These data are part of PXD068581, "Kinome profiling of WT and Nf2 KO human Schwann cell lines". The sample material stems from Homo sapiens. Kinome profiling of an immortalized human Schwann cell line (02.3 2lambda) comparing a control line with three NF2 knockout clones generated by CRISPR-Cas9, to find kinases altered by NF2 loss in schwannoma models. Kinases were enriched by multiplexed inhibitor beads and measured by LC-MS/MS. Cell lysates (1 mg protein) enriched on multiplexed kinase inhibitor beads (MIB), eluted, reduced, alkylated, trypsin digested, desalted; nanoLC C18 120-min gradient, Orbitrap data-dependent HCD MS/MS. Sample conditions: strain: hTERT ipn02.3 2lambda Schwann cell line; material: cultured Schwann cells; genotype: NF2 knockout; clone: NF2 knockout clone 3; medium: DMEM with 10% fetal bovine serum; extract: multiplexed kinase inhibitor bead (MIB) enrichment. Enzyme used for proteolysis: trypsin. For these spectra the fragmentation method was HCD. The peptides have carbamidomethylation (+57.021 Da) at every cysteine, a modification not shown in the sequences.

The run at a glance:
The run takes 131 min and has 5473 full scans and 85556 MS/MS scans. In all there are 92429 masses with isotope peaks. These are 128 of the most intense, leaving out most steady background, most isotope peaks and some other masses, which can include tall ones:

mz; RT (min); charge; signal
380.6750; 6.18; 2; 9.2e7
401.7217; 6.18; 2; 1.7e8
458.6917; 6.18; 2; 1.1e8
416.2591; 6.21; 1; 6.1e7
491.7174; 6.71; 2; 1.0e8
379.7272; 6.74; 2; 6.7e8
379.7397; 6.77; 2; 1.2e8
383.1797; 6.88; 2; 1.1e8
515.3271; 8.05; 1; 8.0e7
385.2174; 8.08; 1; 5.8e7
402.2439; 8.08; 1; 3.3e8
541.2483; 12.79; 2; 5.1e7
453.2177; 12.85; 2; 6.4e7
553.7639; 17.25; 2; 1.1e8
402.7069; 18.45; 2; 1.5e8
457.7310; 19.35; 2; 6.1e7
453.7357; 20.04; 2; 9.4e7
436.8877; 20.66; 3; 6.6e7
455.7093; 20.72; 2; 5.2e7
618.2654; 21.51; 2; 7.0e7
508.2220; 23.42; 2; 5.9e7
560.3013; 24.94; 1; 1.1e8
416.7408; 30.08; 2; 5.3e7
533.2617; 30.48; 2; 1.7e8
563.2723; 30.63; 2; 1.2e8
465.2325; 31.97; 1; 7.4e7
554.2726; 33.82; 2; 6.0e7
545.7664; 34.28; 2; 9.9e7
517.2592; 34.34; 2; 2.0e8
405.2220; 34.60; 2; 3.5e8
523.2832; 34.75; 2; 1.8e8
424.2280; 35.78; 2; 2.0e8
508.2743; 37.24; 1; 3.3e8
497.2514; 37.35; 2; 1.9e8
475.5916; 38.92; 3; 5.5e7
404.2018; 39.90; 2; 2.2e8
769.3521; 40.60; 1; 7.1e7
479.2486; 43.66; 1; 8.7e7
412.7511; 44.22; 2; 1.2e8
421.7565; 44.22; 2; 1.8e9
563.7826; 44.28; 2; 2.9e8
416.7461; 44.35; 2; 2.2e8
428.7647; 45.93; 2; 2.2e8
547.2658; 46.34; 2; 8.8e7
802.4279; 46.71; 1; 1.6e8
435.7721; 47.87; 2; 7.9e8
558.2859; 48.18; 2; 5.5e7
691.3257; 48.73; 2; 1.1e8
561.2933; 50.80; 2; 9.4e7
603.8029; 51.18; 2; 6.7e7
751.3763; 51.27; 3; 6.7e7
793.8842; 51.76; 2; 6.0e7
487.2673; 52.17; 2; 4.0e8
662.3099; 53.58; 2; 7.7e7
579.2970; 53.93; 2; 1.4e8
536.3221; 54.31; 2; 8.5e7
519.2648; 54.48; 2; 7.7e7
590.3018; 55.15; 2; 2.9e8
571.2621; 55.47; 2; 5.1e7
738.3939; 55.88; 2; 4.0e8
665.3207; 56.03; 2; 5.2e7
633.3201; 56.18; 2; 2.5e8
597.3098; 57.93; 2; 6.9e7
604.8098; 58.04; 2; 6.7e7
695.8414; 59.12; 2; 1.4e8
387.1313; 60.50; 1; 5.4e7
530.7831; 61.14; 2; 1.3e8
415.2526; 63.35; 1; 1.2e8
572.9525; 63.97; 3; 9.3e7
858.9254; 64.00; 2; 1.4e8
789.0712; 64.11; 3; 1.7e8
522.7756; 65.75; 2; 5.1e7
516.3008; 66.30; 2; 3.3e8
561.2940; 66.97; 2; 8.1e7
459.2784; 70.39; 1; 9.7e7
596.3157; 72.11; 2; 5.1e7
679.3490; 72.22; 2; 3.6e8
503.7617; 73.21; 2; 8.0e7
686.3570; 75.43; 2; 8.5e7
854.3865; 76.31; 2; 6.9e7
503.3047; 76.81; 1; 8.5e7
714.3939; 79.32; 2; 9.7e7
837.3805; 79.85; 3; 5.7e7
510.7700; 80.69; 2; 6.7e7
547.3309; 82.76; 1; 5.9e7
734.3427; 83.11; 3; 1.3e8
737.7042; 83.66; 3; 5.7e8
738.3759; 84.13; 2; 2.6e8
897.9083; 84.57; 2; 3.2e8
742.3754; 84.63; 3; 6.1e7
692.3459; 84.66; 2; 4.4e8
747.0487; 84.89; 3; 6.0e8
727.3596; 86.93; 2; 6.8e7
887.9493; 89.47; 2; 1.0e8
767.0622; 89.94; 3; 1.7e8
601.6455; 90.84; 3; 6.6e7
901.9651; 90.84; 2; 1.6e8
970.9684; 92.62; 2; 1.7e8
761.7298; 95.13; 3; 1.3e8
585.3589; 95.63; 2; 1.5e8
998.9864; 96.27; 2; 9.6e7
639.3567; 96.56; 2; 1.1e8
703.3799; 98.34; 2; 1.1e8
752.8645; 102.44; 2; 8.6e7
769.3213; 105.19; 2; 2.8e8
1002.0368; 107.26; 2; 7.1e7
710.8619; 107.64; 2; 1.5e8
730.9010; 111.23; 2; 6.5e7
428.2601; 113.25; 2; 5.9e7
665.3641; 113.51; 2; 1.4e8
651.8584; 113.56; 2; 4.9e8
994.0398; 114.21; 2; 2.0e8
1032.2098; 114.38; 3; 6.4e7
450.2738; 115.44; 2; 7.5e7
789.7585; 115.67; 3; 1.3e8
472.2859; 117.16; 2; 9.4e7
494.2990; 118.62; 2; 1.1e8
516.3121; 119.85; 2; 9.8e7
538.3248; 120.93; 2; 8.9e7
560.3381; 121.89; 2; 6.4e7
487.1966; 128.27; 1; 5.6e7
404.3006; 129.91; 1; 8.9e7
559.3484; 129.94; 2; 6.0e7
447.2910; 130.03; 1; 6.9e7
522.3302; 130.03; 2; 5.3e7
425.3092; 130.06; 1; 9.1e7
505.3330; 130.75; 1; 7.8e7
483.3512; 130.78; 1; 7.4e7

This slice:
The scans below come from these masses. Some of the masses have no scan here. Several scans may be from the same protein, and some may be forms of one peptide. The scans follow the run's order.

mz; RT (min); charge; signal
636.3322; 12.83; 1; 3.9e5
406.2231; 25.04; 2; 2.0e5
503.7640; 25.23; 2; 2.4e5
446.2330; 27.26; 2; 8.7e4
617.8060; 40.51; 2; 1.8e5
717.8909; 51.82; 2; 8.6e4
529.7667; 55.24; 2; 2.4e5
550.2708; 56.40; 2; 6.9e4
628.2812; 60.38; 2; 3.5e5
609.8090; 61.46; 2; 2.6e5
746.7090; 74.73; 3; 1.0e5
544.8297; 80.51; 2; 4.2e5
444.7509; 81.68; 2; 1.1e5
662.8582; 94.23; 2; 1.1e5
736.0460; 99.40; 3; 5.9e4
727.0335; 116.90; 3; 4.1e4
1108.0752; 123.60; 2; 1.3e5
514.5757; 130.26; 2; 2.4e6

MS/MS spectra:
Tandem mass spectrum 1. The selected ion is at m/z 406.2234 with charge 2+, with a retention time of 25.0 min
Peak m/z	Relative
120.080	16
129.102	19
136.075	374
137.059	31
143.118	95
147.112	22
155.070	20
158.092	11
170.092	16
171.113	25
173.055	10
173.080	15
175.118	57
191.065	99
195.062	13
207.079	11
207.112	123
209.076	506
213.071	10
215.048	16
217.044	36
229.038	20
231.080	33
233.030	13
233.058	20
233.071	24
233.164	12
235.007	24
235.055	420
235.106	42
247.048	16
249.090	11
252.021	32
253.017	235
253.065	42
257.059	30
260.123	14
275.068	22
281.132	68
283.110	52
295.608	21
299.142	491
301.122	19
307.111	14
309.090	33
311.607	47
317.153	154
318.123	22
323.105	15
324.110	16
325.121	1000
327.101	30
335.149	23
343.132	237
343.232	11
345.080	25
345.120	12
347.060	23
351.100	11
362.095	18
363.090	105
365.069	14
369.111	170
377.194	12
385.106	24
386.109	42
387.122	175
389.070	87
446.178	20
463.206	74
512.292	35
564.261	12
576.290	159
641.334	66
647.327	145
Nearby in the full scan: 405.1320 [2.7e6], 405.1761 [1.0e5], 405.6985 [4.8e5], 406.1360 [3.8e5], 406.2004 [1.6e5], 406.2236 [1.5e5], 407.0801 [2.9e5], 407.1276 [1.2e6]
Matches: unknown

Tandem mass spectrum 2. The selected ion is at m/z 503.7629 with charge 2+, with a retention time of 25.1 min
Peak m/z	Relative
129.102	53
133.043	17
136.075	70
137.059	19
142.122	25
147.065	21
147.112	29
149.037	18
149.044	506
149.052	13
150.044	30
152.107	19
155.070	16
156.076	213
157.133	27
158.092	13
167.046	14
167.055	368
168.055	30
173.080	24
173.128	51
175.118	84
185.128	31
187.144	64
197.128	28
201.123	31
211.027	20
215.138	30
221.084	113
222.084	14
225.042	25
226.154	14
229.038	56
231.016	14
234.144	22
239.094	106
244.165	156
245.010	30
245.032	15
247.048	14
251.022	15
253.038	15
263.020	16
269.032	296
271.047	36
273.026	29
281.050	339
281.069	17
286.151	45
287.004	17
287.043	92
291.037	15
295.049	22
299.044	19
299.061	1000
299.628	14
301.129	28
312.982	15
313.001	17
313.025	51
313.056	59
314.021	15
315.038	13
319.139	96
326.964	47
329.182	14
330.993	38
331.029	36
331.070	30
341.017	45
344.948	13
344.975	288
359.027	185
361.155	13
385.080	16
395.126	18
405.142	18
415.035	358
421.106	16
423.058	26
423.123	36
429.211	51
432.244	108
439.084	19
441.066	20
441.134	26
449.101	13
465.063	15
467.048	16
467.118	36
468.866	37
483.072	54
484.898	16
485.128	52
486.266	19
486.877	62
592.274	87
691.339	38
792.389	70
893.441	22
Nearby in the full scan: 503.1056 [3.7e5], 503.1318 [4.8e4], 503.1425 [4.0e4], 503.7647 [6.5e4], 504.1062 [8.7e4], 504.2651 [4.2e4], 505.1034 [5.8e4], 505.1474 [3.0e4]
Matches:
* LTTVCPTSK: fairly high, 90%
Source protein: Proto-oncogene tyrosine-protein kinase Src (SRC, P12931)
Peak identities:
- y(1)-H2O, 129.10
- imm. C(cam), 133.04
- y(1), 147.11
- a(2), 187.14
- b(2)-H2O, 197.13
- b(2), 215.14
- y(2), 234.14
- y(4), 432.24
- y(5), 592.27
- y(6), 691.34
- y(7), 792.39
- y(8), 893.44

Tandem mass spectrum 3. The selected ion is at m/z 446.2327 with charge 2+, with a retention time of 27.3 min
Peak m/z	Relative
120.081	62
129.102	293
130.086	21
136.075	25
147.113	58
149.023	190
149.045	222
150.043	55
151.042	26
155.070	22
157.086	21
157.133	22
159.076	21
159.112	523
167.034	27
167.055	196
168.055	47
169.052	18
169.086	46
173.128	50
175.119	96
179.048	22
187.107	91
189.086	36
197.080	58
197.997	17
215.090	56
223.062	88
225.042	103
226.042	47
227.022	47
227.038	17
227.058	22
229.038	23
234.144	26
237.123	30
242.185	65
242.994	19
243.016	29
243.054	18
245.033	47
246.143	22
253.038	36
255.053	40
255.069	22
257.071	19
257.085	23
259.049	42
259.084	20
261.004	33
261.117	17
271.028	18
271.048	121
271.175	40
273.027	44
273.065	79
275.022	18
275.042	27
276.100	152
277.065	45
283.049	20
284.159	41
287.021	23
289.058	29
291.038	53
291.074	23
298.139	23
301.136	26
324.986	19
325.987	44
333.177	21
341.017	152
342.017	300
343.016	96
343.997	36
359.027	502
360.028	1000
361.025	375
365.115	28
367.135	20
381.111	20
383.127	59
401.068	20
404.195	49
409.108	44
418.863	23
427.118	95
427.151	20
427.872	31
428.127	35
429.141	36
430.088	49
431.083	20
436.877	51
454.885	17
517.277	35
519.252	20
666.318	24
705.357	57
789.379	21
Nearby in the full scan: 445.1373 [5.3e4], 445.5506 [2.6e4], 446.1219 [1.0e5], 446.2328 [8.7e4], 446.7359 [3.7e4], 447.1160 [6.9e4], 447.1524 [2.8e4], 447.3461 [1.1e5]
Matches:
* SVSTLKPC: low, 45%
* none of these: low, 55%
Source protein: Protein MON2 homolog (MON2, Q7Z3U7), if the peptide is right
Peak identities:
- a(2), 159.11
- y(1), 179.05
- b(2), 187.11
- a(3), 246.14
- y(2), 276.10
- y(3), 404.20
- y(4), 517.28
- y(6), 705.36

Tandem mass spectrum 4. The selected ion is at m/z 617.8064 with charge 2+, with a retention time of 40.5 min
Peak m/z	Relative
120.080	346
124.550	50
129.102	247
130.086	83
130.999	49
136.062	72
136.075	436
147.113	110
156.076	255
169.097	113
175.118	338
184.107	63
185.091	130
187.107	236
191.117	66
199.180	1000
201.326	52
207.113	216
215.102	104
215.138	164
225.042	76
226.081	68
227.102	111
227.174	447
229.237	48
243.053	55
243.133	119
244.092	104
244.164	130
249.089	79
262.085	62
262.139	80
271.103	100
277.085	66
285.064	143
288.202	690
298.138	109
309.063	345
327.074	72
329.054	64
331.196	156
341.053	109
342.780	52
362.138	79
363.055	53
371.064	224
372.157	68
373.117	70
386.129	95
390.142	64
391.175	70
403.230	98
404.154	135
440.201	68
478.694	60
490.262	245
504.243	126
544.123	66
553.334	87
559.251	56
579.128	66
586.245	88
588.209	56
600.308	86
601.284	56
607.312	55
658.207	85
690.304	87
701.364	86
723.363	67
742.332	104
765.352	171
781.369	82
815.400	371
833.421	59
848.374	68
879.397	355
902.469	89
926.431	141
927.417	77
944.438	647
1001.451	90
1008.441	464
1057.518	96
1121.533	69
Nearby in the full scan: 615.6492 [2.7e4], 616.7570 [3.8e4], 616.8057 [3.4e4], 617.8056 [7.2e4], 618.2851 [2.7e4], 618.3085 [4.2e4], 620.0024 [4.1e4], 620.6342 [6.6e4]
Matches:
* LLENM[+15.9949]QSDLR: high, 99%
Source protein: Protein MON2 homolog (MON2, Q7Z3U7)
Peak identities:
- y(1), 175.12
- a(2), 199.18
- b(2), 227.17
- y(2), 288.20
- int. NM[+15.9949]Q, 390.14
- y(3), 403.23
- y(7)²⁺, 440.20
- y(4), 490.26
- y(5)-H2O, 600.31
- y(5)-NH3, 601.28
- y(6), 765.35
- y(7)-CH4SO, 815.40
- y(7), 879.40
- y(8)-CH4SO, 944.44
- y(8), 1008.44
- y(9)-CH4SO, 1057.52
- y(9), 1121.53

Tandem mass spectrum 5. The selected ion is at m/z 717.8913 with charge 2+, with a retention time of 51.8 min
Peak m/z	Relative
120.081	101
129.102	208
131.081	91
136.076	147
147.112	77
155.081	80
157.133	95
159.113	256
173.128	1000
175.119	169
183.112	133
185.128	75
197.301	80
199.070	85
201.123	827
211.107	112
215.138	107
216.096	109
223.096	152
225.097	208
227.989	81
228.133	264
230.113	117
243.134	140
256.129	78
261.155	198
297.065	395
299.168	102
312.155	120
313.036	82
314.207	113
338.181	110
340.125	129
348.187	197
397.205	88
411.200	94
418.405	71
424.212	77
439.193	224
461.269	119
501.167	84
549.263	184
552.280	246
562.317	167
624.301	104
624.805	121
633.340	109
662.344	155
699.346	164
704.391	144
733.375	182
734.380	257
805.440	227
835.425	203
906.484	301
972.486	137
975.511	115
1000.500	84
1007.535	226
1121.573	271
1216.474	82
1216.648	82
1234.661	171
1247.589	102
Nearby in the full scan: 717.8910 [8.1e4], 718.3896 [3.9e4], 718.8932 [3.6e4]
Matches:
* TVLNTTTAATLSNK: high, 99%
Source protein: Protein MON2 homolog (MON2, Q7Z3U7)
Peak identities:
- y(1)-H2O, 129.10
- y(1), 147.11
- a(2), 173.13
- b(2)-H2O, 183.11
- b(2), 201.12
- int. TL, 215.14
- int. NT, 216.10
- int. LN, 228.13
- y(2), 261.16
- b(3), 314.21
- y(3), 348.19
- y(4), 461.27
- y(5), 562.32
- y(7), 704.39
- y(8), 805.44
- y(9), 906.48
- y(10), 1007.54
- y(11), 1121.57
- y(12)-H2O, 1216.65
- y(12), 1234.66

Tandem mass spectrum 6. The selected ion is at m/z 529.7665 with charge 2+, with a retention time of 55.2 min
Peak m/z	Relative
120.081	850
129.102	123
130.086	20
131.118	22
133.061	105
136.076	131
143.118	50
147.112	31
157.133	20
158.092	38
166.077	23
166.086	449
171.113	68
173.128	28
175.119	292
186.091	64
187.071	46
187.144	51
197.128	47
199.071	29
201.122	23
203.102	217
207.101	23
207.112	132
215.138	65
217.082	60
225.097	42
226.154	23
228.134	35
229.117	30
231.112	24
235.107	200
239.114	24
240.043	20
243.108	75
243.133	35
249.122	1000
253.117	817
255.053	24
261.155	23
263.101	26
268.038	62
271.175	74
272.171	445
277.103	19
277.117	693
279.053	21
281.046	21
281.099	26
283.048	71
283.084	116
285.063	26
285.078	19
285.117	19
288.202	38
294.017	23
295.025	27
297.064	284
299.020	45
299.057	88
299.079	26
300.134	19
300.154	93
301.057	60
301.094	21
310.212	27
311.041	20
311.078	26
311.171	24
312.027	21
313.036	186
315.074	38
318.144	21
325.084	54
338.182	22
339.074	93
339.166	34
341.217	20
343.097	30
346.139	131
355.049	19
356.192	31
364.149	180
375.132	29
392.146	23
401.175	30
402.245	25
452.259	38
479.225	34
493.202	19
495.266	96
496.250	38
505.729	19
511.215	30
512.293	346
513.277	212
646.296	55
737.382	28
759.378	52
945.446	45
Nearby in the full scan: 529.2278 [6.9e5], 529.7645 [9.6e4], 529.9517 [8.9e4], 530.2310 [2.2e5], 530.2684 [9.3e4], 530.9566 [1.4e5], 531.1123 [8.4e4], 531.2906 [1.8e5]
Matches:
* LGELCVDPR: medium, 70%
* none of these: very low, 30%
Source protein: Protein MON2 homolog (MON2, Q7Z3U7), if the peptide is right
Peak identities:
- a(2), 143.12
- y(1)-NH3, 158.09
- b(2), 171.11
- y(1), 175.12
- y(2), 272.17
- b(3), 300.15
- y(5), 646.30
- y(6), 759.38
- y(8), 945.45

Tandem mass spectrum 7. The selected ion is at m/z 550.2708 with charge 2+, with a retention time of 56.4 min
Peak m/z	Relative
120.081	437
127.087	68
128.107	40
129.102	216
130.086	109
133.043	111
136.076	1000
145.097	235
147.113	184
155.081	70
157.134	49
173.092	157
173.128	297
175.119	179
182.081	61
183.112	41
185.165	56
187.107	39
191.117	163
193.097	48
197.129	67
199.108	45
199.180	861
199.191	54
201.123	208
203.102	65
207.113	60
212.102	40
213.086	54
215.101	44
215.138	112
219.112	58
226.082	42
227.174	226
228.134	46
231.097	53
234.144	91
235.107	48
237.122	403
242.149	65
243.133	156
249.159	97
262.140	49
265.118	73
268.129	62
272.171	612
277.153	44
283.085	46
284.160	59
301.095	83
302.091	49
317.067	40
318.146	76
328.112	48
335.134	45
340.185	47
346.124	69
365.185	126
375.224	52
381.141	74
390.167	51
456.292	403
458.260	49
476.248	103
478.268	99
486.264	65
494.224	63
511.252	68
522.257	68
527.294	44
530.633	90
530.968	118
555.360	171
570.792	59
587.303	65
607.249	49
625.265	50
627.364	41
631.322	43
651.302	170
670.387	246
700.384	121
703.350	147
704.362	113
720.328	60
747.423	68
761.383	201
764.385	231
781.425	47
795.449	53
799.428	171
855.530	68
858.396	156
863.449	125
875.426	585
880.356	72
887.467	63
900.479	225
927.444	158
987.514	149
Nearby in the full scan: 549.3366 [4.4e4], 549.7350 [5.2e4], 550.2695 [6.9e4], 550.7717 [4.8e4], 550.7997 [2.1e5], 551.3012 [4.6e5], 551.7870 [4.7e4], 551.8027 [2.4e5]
Matches:
* ATYLEM[+15.9949]LDK: high, 99%
Source protein: Protein MON2 homolog (MON2, Q7Z3U7)
Peak identities:
- y(1)-H2O, 129.10
- y(1)-NH3, 130.09
- imm. Y, 136.08
- a(2), 145.10
- y(1), 147.11
- b(2)-H2O, 155.08
- b(2), 173.09
- y(2), 262.14
- b(3)-H2O, 318.15
- y(3), 375.22
- y(4)-CH4SO, 458.26
- y(4), 522.26
- y(5)-CH4SO, 587.30
- y(5), 651.30
- y(6)-CH4SO, 700.38
- y(6), 764.39
- y(7)-CH4SO, 863.45
- y(7), 927.44

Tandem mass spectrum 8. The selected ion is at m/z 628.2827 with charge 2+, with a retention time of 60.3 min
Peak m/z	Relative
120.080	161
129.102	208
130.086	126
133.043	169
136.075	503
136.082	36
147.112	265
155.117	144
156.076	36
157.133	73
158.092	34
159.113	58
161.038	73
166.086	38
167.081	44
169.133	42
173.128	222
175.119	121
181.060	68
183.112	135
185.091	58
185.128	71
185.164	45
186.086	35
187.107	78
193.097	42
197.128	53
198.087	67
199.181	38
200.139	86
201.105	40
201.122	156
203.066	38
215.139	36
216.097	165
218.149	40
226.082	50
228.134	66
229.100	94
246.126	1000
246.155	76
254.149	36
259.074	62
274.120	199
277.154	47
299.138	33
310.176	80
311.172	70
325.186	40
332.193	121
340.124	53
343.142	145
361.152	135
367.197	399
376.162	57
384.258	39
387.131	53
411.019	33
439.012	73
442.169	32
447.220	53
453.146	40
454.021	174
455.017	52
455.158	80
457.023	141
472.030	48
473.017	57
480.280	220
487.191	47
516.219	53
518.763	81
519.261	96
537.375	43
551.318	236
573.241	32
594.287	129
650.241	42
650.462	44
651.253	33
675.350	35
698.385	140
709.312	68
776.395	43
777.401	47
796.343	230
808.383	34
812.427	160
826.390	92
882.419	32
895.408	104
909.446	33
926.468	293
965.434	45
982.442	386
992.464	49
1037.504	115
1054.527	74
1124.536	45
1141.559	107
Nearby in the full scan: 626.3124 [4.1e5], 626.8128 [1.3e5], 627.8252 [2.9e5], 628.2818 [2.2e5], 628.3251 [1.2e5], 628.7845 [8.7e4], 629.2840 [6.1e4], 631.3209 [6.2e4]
Matches:
* CLSVSDFDNAK: high, 99%
Source protein: Proto-oncogene tyrosine-protein kinase Src (SRC, P12931)
Peak identities:
- imm. F, 120.08
- y(1)-H2O, 129.10
- y(1)-NH3, 130.09
- a(1), 133.04
- y(1), 147.11
- y(2)-H2O, 200.14
- y(2)-NH3, 201.12
- y(2), 218.15
- a(2), 246.13
- b(2), 274.12
- y(3), 332.19
- b(3)-H2O, 343.14
- b(3), 361.15
- y(4), 447.22
- y(5), 594.29
- y(6), 709.31
- y(7), 796.34
- y(8), 895.41
- y(9), 982.44

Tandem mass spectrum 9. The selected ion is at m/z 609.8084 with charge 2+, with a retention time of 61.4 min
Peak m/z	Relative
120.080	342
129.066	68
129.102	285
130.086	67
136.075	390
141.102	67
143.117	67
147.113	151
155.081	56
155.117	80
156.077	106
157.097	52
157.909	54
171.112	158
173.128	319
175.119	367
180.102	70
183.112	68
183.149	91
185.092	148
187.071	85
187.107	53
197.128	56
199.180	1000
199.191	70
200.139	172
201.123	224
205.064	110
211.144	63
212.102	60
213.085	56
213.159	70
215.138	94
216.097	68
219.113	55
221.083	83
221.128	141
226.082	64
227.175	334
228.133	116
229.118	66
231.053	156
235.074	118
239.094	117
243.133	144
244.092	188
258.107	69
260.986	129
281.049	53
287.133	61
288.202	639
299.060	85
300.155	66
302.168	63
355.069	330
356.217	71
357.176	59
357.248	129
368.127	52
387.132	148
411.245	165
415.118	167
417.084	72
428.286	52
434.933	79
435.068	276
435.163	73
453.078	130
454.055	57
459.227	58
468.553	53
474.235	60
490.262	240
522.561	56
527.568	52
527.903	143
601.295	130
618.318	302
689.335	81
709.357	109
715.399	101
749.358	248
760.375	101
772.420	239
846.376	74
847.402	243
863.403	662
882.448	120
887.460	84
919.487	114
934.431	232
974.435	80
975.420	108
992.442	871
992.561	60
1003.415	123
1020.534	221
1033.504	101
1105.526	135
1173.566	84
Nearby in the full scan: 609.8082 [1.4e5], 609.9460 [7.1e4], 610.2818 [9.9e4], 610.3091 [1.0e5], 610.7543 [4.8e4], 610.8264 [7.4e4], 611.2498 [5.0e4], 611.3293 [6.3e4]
Against scan 4, this peptide measures about 16.00 Da lighter. Shared peaks include that scan's b(2), y(1), y(2) and y(4). Moved by the same mass: scan 4's y(6) to 749.36, y(7) to 863.40, y(8) to 992.44, y(9) to 1105.53.
Matches:
* LLENMQSDLR: high, 99%
Source protein: Protein MON2 homolog (MON2, Q7Z3U7)
Peak identities:
- y(1), 175.12
- a(2), 199.18
- b(2), 227.18
- y(2), 288.20
- b(3), 356.22
- int. LEN, 357.18
- y(4), 490.26
- b(5), 601.30
- y(5), 618.32
- y(6), 749.36
- y(7)-NH3, 846.38
- y(7), 863.40
- y(8)-H2O, 974.44
- y(8)-NH3, 975.42
- y(8), 992.44
- y(9), 1105.53

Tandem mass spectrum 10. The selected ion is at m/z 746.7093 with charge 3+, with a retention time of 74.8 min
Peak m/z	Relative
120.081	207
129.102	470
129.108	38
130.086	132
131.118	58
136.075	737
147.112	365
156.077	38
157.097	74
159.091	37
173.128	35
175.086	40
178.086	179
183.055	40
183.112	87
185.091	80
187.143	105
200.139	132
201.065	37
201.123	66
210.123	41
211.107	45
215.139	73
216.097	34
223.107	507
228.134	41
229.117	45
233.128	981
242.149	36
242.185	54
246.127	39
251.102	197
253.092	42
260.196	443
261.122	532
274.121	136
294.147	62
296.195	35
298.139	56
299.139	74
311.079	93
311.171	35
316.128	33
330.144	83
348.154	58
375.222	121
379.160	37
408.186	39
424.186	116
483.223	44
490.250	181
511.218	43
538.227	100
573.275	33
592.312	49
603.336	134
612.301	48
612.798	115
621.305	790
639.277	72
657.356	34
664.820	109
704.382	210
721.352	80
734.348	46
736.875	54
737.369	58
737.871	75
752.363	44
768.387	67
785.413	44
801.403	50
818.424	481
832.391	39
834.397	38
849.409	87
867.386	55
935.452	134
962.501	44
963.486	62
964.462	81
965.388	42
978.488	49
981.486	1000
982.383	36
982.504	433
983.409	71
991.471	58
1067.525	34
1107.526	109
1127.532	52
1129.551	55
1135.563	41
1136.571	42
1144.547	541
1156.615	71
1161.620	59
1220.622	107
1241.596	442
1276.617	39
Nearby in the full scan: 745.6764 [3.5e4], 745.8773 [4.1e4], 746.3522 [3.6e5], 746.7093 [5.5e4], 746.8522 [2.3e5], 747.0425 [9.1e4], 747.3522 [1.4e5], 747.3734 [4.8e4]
Matches:
* TLKPGTM[+15.9949]SPEAFLQEAQVM[+15.9949]K: fairly high, 90%
Source protein: Proto-oncogene tyrosine-protein kinase Src (SRC, P12931)
Peak identities:
- imm. F, 120.08
- y(1)-H2O, 129.10
- y(1)-NH3, 130.09
- y(1), 147.11
- a(2), 187.14
- b(2), 215.14
- y(2), 294.15
- y(5), 592.31
- y(6)-CH4SO, 657.36
- y(6), 721.35
- y(7)-CH4SO, 785.41
- y(7)-NH3, 832.39
- y(7), 849.41
- y(8), 962.50
- b(11), 1129.55
- b(12), 1276.62

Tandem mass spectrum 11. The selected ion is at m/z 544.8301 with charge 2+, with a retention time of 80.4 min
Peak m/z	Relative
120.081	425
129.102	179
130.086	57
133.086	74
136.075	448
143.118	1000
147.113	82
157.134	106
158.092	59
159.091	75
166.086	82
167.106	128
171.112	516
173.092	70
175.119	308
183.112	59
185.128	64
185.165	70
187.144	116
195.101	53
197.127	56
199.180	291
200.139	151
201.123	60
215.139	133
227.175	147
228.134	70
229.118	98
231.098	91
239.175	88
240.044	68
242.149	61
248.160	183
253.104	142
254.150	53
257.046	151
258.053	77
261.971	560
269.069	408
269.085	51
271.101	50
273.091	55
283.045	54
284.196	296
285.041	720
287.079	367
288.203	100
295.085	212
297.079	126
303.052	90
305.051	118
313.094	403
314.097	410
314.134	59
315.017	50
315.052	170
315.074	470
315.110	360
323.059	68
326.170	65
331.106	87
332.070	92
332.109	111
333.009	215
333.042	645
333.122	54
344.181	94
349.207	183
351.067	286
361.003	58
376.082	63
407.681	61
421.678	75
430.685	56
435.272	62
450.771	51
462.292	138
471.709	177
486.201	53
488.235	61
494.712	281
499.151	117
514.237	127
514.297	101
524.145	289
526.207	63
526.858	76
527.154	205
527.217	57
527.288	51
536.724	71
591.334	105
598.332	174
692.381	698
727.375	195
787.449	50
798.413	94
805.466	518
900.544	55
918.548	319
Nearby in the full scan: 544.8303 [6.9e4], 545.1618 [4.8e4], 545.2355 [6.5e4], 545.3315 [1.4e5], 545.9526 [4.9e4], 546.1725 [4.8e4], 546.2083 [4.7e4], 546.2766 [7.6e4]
Matches:
* GILLTELTTK: high, 99%
Source protein: Proto-oncogene tyrosine-protein kinase Src (SRC, P12931)
Peak identities:
- y(1)-H2O, 129.10
- y(1)-NH3, 130.09
- a(2), 143.12
- y(1), 147.11
- b(2), 171.11
- y(2), 248.16
- b(3), 284.20
- int. LTE-H2O, 326.17
- int. LTE, 344.18
- y(3), 349.21
- y(8)-H2O²⁺, 450.77
- y(4), 462.29
- y(5), 591.33
- y(6), 692.38
- y(7)-H2O, 787.45
- y(7), 805.47
- y(8)-H2O, 900.54
- y(8), 918.55

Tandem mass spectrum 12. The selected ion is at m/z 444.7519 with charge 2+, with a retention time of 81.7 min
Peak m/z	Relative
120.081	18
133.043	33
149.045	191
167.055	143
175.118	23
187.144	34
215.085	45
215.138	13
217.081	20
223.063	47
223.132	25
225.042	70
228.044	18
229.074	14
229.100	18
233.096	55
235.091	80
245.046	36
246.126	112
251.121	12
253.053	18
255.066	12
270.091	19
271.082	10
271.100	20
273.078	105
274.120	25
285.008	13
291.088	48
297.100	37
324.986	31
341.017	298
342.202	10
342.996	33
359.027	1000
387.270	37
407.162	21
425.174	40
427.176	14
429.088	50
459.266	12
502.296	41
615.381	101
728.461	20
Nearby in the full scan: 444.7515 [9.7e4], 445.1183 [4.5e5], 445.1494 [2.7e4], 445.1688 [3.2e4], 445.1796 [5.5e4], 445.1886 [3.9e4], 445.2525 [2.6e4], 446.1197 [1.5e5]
Matches:
* CLLDLVR: fairly high, 85%
* none of these: very low, 15%
Source protein: Protein MON2 homolog (MON2, Q7Z3U7)
Peak identities:
- a(1), 133.04
- y(1), 175.12
- a(2), 246.13
- b(2), 274.12
- y(3), 387.27
- y(4), 502.30
- y(5), 615.38
- y(6), 728.46

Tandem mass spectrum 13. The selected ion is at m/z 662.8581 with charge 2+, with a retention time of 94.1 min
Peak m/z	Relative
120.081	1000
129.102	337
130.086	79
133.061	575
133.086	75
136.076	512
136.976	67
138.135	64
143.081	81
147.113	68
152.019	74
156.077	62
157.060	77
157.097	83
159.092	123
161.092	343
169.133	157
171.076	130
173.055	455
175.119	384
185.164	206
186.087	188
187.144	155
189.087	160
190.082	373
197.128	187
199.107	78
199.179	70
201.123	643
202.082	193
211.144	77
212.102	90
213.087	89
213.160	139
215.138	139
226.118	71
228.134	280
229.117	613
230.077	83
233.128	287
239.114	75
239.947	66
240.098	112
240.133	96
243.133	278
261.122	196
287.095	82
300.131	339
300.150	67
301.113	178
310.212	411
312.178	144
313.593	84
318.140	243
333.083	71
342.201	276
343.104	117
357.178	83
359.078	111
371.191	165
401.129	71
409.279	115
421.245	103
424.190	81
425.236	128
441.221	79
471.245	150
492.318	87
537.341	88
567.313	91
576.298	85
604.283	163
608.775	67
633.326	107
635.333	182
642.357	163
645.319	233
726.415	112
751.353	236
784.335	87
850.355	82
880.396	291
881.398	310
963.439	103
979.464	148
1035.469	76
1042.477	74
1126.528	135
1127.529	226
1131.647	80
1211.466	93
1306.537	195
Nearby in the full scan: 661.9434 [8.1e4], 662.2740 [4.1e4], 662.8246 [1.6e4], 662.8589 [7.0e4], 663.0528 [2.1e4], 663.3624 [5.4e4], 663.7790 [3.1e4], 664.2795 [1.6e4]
Matches:
* DIIEQPVLVQGN: high, 99%
Source protein: Protein MON2 homolog (MON2, Q7Z3U7)
Peak identities:
- y(1), 133.06
- y(2)-NH3, 173.06
- y(2), 190.08
- a(2), 201.12
- b(2), 229.12
- y(3)-H2O, 300.13
- y(3)-NH3, 301.11
- int. PVL, 310.21
- y(3), 318.14
- b(3), 342.20
- int. IEQ, 371.19
- int. PVLV, 409.28
- b(4), 471.25
- int. PVLVQ, 537.34
- y(7), 726.42

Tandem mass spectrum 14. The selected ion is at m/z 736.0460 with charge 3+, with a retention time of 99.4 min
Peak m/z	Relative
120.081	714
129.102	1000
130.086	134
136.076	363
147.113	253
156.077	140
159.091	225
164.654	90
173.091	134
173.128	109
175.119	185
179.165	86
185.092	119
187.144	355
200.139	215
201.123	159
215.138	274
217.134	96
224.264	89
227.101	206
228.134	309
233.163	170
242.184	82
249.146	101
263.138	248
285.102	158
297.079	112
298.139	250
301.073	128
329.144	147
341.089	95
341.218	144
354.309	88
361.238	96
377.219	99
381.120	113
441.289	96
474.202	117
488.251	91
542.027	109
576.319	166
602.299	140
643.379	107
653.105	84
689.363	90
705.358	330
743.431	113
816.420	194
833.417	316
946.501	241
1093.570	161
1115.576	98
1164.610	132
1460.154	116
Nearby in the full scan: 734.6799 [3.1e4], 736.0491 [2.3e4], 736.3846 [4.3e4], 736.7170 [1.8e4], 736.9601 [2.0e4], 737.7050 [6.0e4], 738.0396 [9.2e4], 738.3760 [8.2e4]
Matches:
* TLKPGTMSPEAFLQEAQVMK: high, 99%
Source protein: Proto-oncogene tyrosine-protein kinase Src (SRC, P12931)
Peak identities:
- imm. F, 120.08
- y(1)-H2O, 129.10
- y(1)-NH3, 130.09
- y(1), 147.11
- a(2), 187.14
- b(2), 215.14
- int. PEA, 298.14
- int. QEA, 329.14
- y(3), 377.22
- int. PGTMS, 474.20
- y(4)-NH3, 488.25
- y(5), 576.32
- y(6), 705.36
- b(8), 816.42
- y(7), 833.42
- y(8), 946.50
- y(9), 1093.57
- y(10), 1164.61

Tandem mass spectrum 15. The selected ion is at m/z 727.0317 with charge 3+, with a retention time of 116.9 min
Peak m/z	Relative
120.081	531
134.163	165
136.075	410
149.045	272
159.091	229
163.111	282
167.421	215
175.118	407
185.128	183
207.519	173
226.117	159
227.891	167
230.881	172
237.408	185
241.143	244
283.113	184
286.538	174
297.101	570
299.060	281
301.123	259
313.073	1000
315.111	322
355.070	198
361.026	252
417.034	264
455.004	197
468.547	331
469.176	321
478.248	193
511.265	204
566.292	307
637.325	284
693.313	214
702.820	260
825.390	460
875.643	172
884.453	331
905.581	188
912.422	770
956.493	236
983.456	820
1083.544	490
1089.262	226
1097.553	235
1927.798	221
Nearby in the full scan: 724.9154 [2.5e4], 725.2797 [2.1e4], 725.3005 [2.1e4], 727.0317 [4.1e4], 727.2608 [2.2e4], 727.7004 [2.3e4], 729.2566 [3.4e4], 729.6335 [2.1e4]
Matches:
* LPQLVDM[+15.9949]AAQIASGMAYVER: fairly high, 90%
Source protein: Proto-oncogene tyrosine-protein kinase Src (SRC, P12931)
Peak identities:
- imm. Y, 136.08
- y(1), 175.12
- y(4), 566.29
- y(5), 637.33
- y(7), 825.39
- b(8), 884.45
- y(8), 912.42
- y(9), 983.46
- b(10), 1083.54

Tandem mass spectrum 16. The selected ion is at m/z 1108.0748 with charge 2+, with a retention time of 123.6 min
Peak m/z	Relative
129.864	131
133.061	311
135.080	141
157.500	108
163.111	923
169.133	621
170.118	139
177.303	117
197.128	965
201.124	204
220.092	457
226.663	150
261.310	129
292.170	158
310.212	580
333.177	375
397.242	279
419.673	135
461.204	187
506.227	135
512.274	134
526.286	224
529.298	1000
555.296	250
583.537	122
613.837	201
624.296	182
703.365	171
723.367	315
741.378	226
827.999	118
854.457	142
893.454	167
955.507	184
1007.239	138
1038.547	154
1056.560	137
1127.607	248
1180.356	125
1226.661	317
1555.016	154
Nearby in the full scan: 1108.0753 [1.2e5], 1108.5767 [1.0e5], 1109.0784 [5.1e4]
Matches:
* AVEGPSTVLTTAVMTDLPVISN: fairly high, 90%
Source protein: Protein MON2 homolog (MON2, Q7Z3U7)
Peak identities:
- y(1), 133.06
- y(2), 220.09
- int. LPV, 310.21
- y(3), 333.18
- int. PVIS, 397.24
- int. MTDL, 461.20
- y(5)-NH3, 512.27
- y(5), 529.30
- b(7)-H2O, 624.30
- b(8)-H2O, 723.37
- b(8), 741.38
- b(9), 854.46
- b(10), 955.51
- b(11)-H2O, 1038.55
- b(11), 1056.56
- b(13), 1226.66

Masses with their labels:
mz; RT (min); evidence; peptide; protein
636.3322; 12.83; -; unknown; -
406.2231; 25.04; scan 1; unknown; -
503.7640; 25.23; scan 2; LTTVCPTSK; SRC
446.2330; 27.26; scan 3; SVSTLKPC (only a guess); MON2, if the peptide is right
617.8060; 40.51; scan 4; LLENM[+15.9949]QSDLR; MON2
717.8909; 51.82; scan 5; TVLNTTTAATLSNK; MON2
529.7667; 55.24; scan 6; LGELCVDPR (uncertain); MON2, if the peptide is right
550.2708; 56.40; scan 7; ATYLEM[+15.9949]LDK; MON2
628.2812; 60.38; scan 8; CLSVSDFDNAK; SRC
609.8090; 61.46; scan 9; LLENMQSDLR; MON2
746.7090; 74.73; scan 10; TLKPGTM[+15.9949]SPEAFLQEAQVM[+15.9949]K; SRC
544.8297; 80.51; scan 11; GILLTELTTK; SRC
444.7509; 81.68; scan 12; CLLDLVR; MON2
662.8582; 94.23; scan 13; DIIEQPVLVQGN; MON2
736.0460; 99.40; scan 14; TLKPGTMSPEAFLQEAQVMK; SRC
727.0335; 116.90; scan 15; LPQLVDM[+15.9949]AAQIASGMAYVER; SRC
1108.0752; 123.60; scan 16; AVEGPSTVLTTAVMTDLPVISN; MON2
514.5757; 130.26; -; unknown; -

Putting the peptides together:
- Scans 2, 8, 10, 11, 14 and 15: 5 peptides of Proto-oncogene tyrosine-protein kinase Src (SRC, P12931). These scans cover residues 188-198, 244-252, 299-318, 363-382 and 452-461 of its 536 residues.
- Scans 4, 5, 7, 9, 12, 13 and 16: 6 peptides of Protein MON2 homolog (MON2, Q7Z3U7). These scans cover residues 13-22, 189-200, 465-473, 491-497, 620-633 and 727-748 of its 1717 residues. Scans 3 and 6 may belong here too.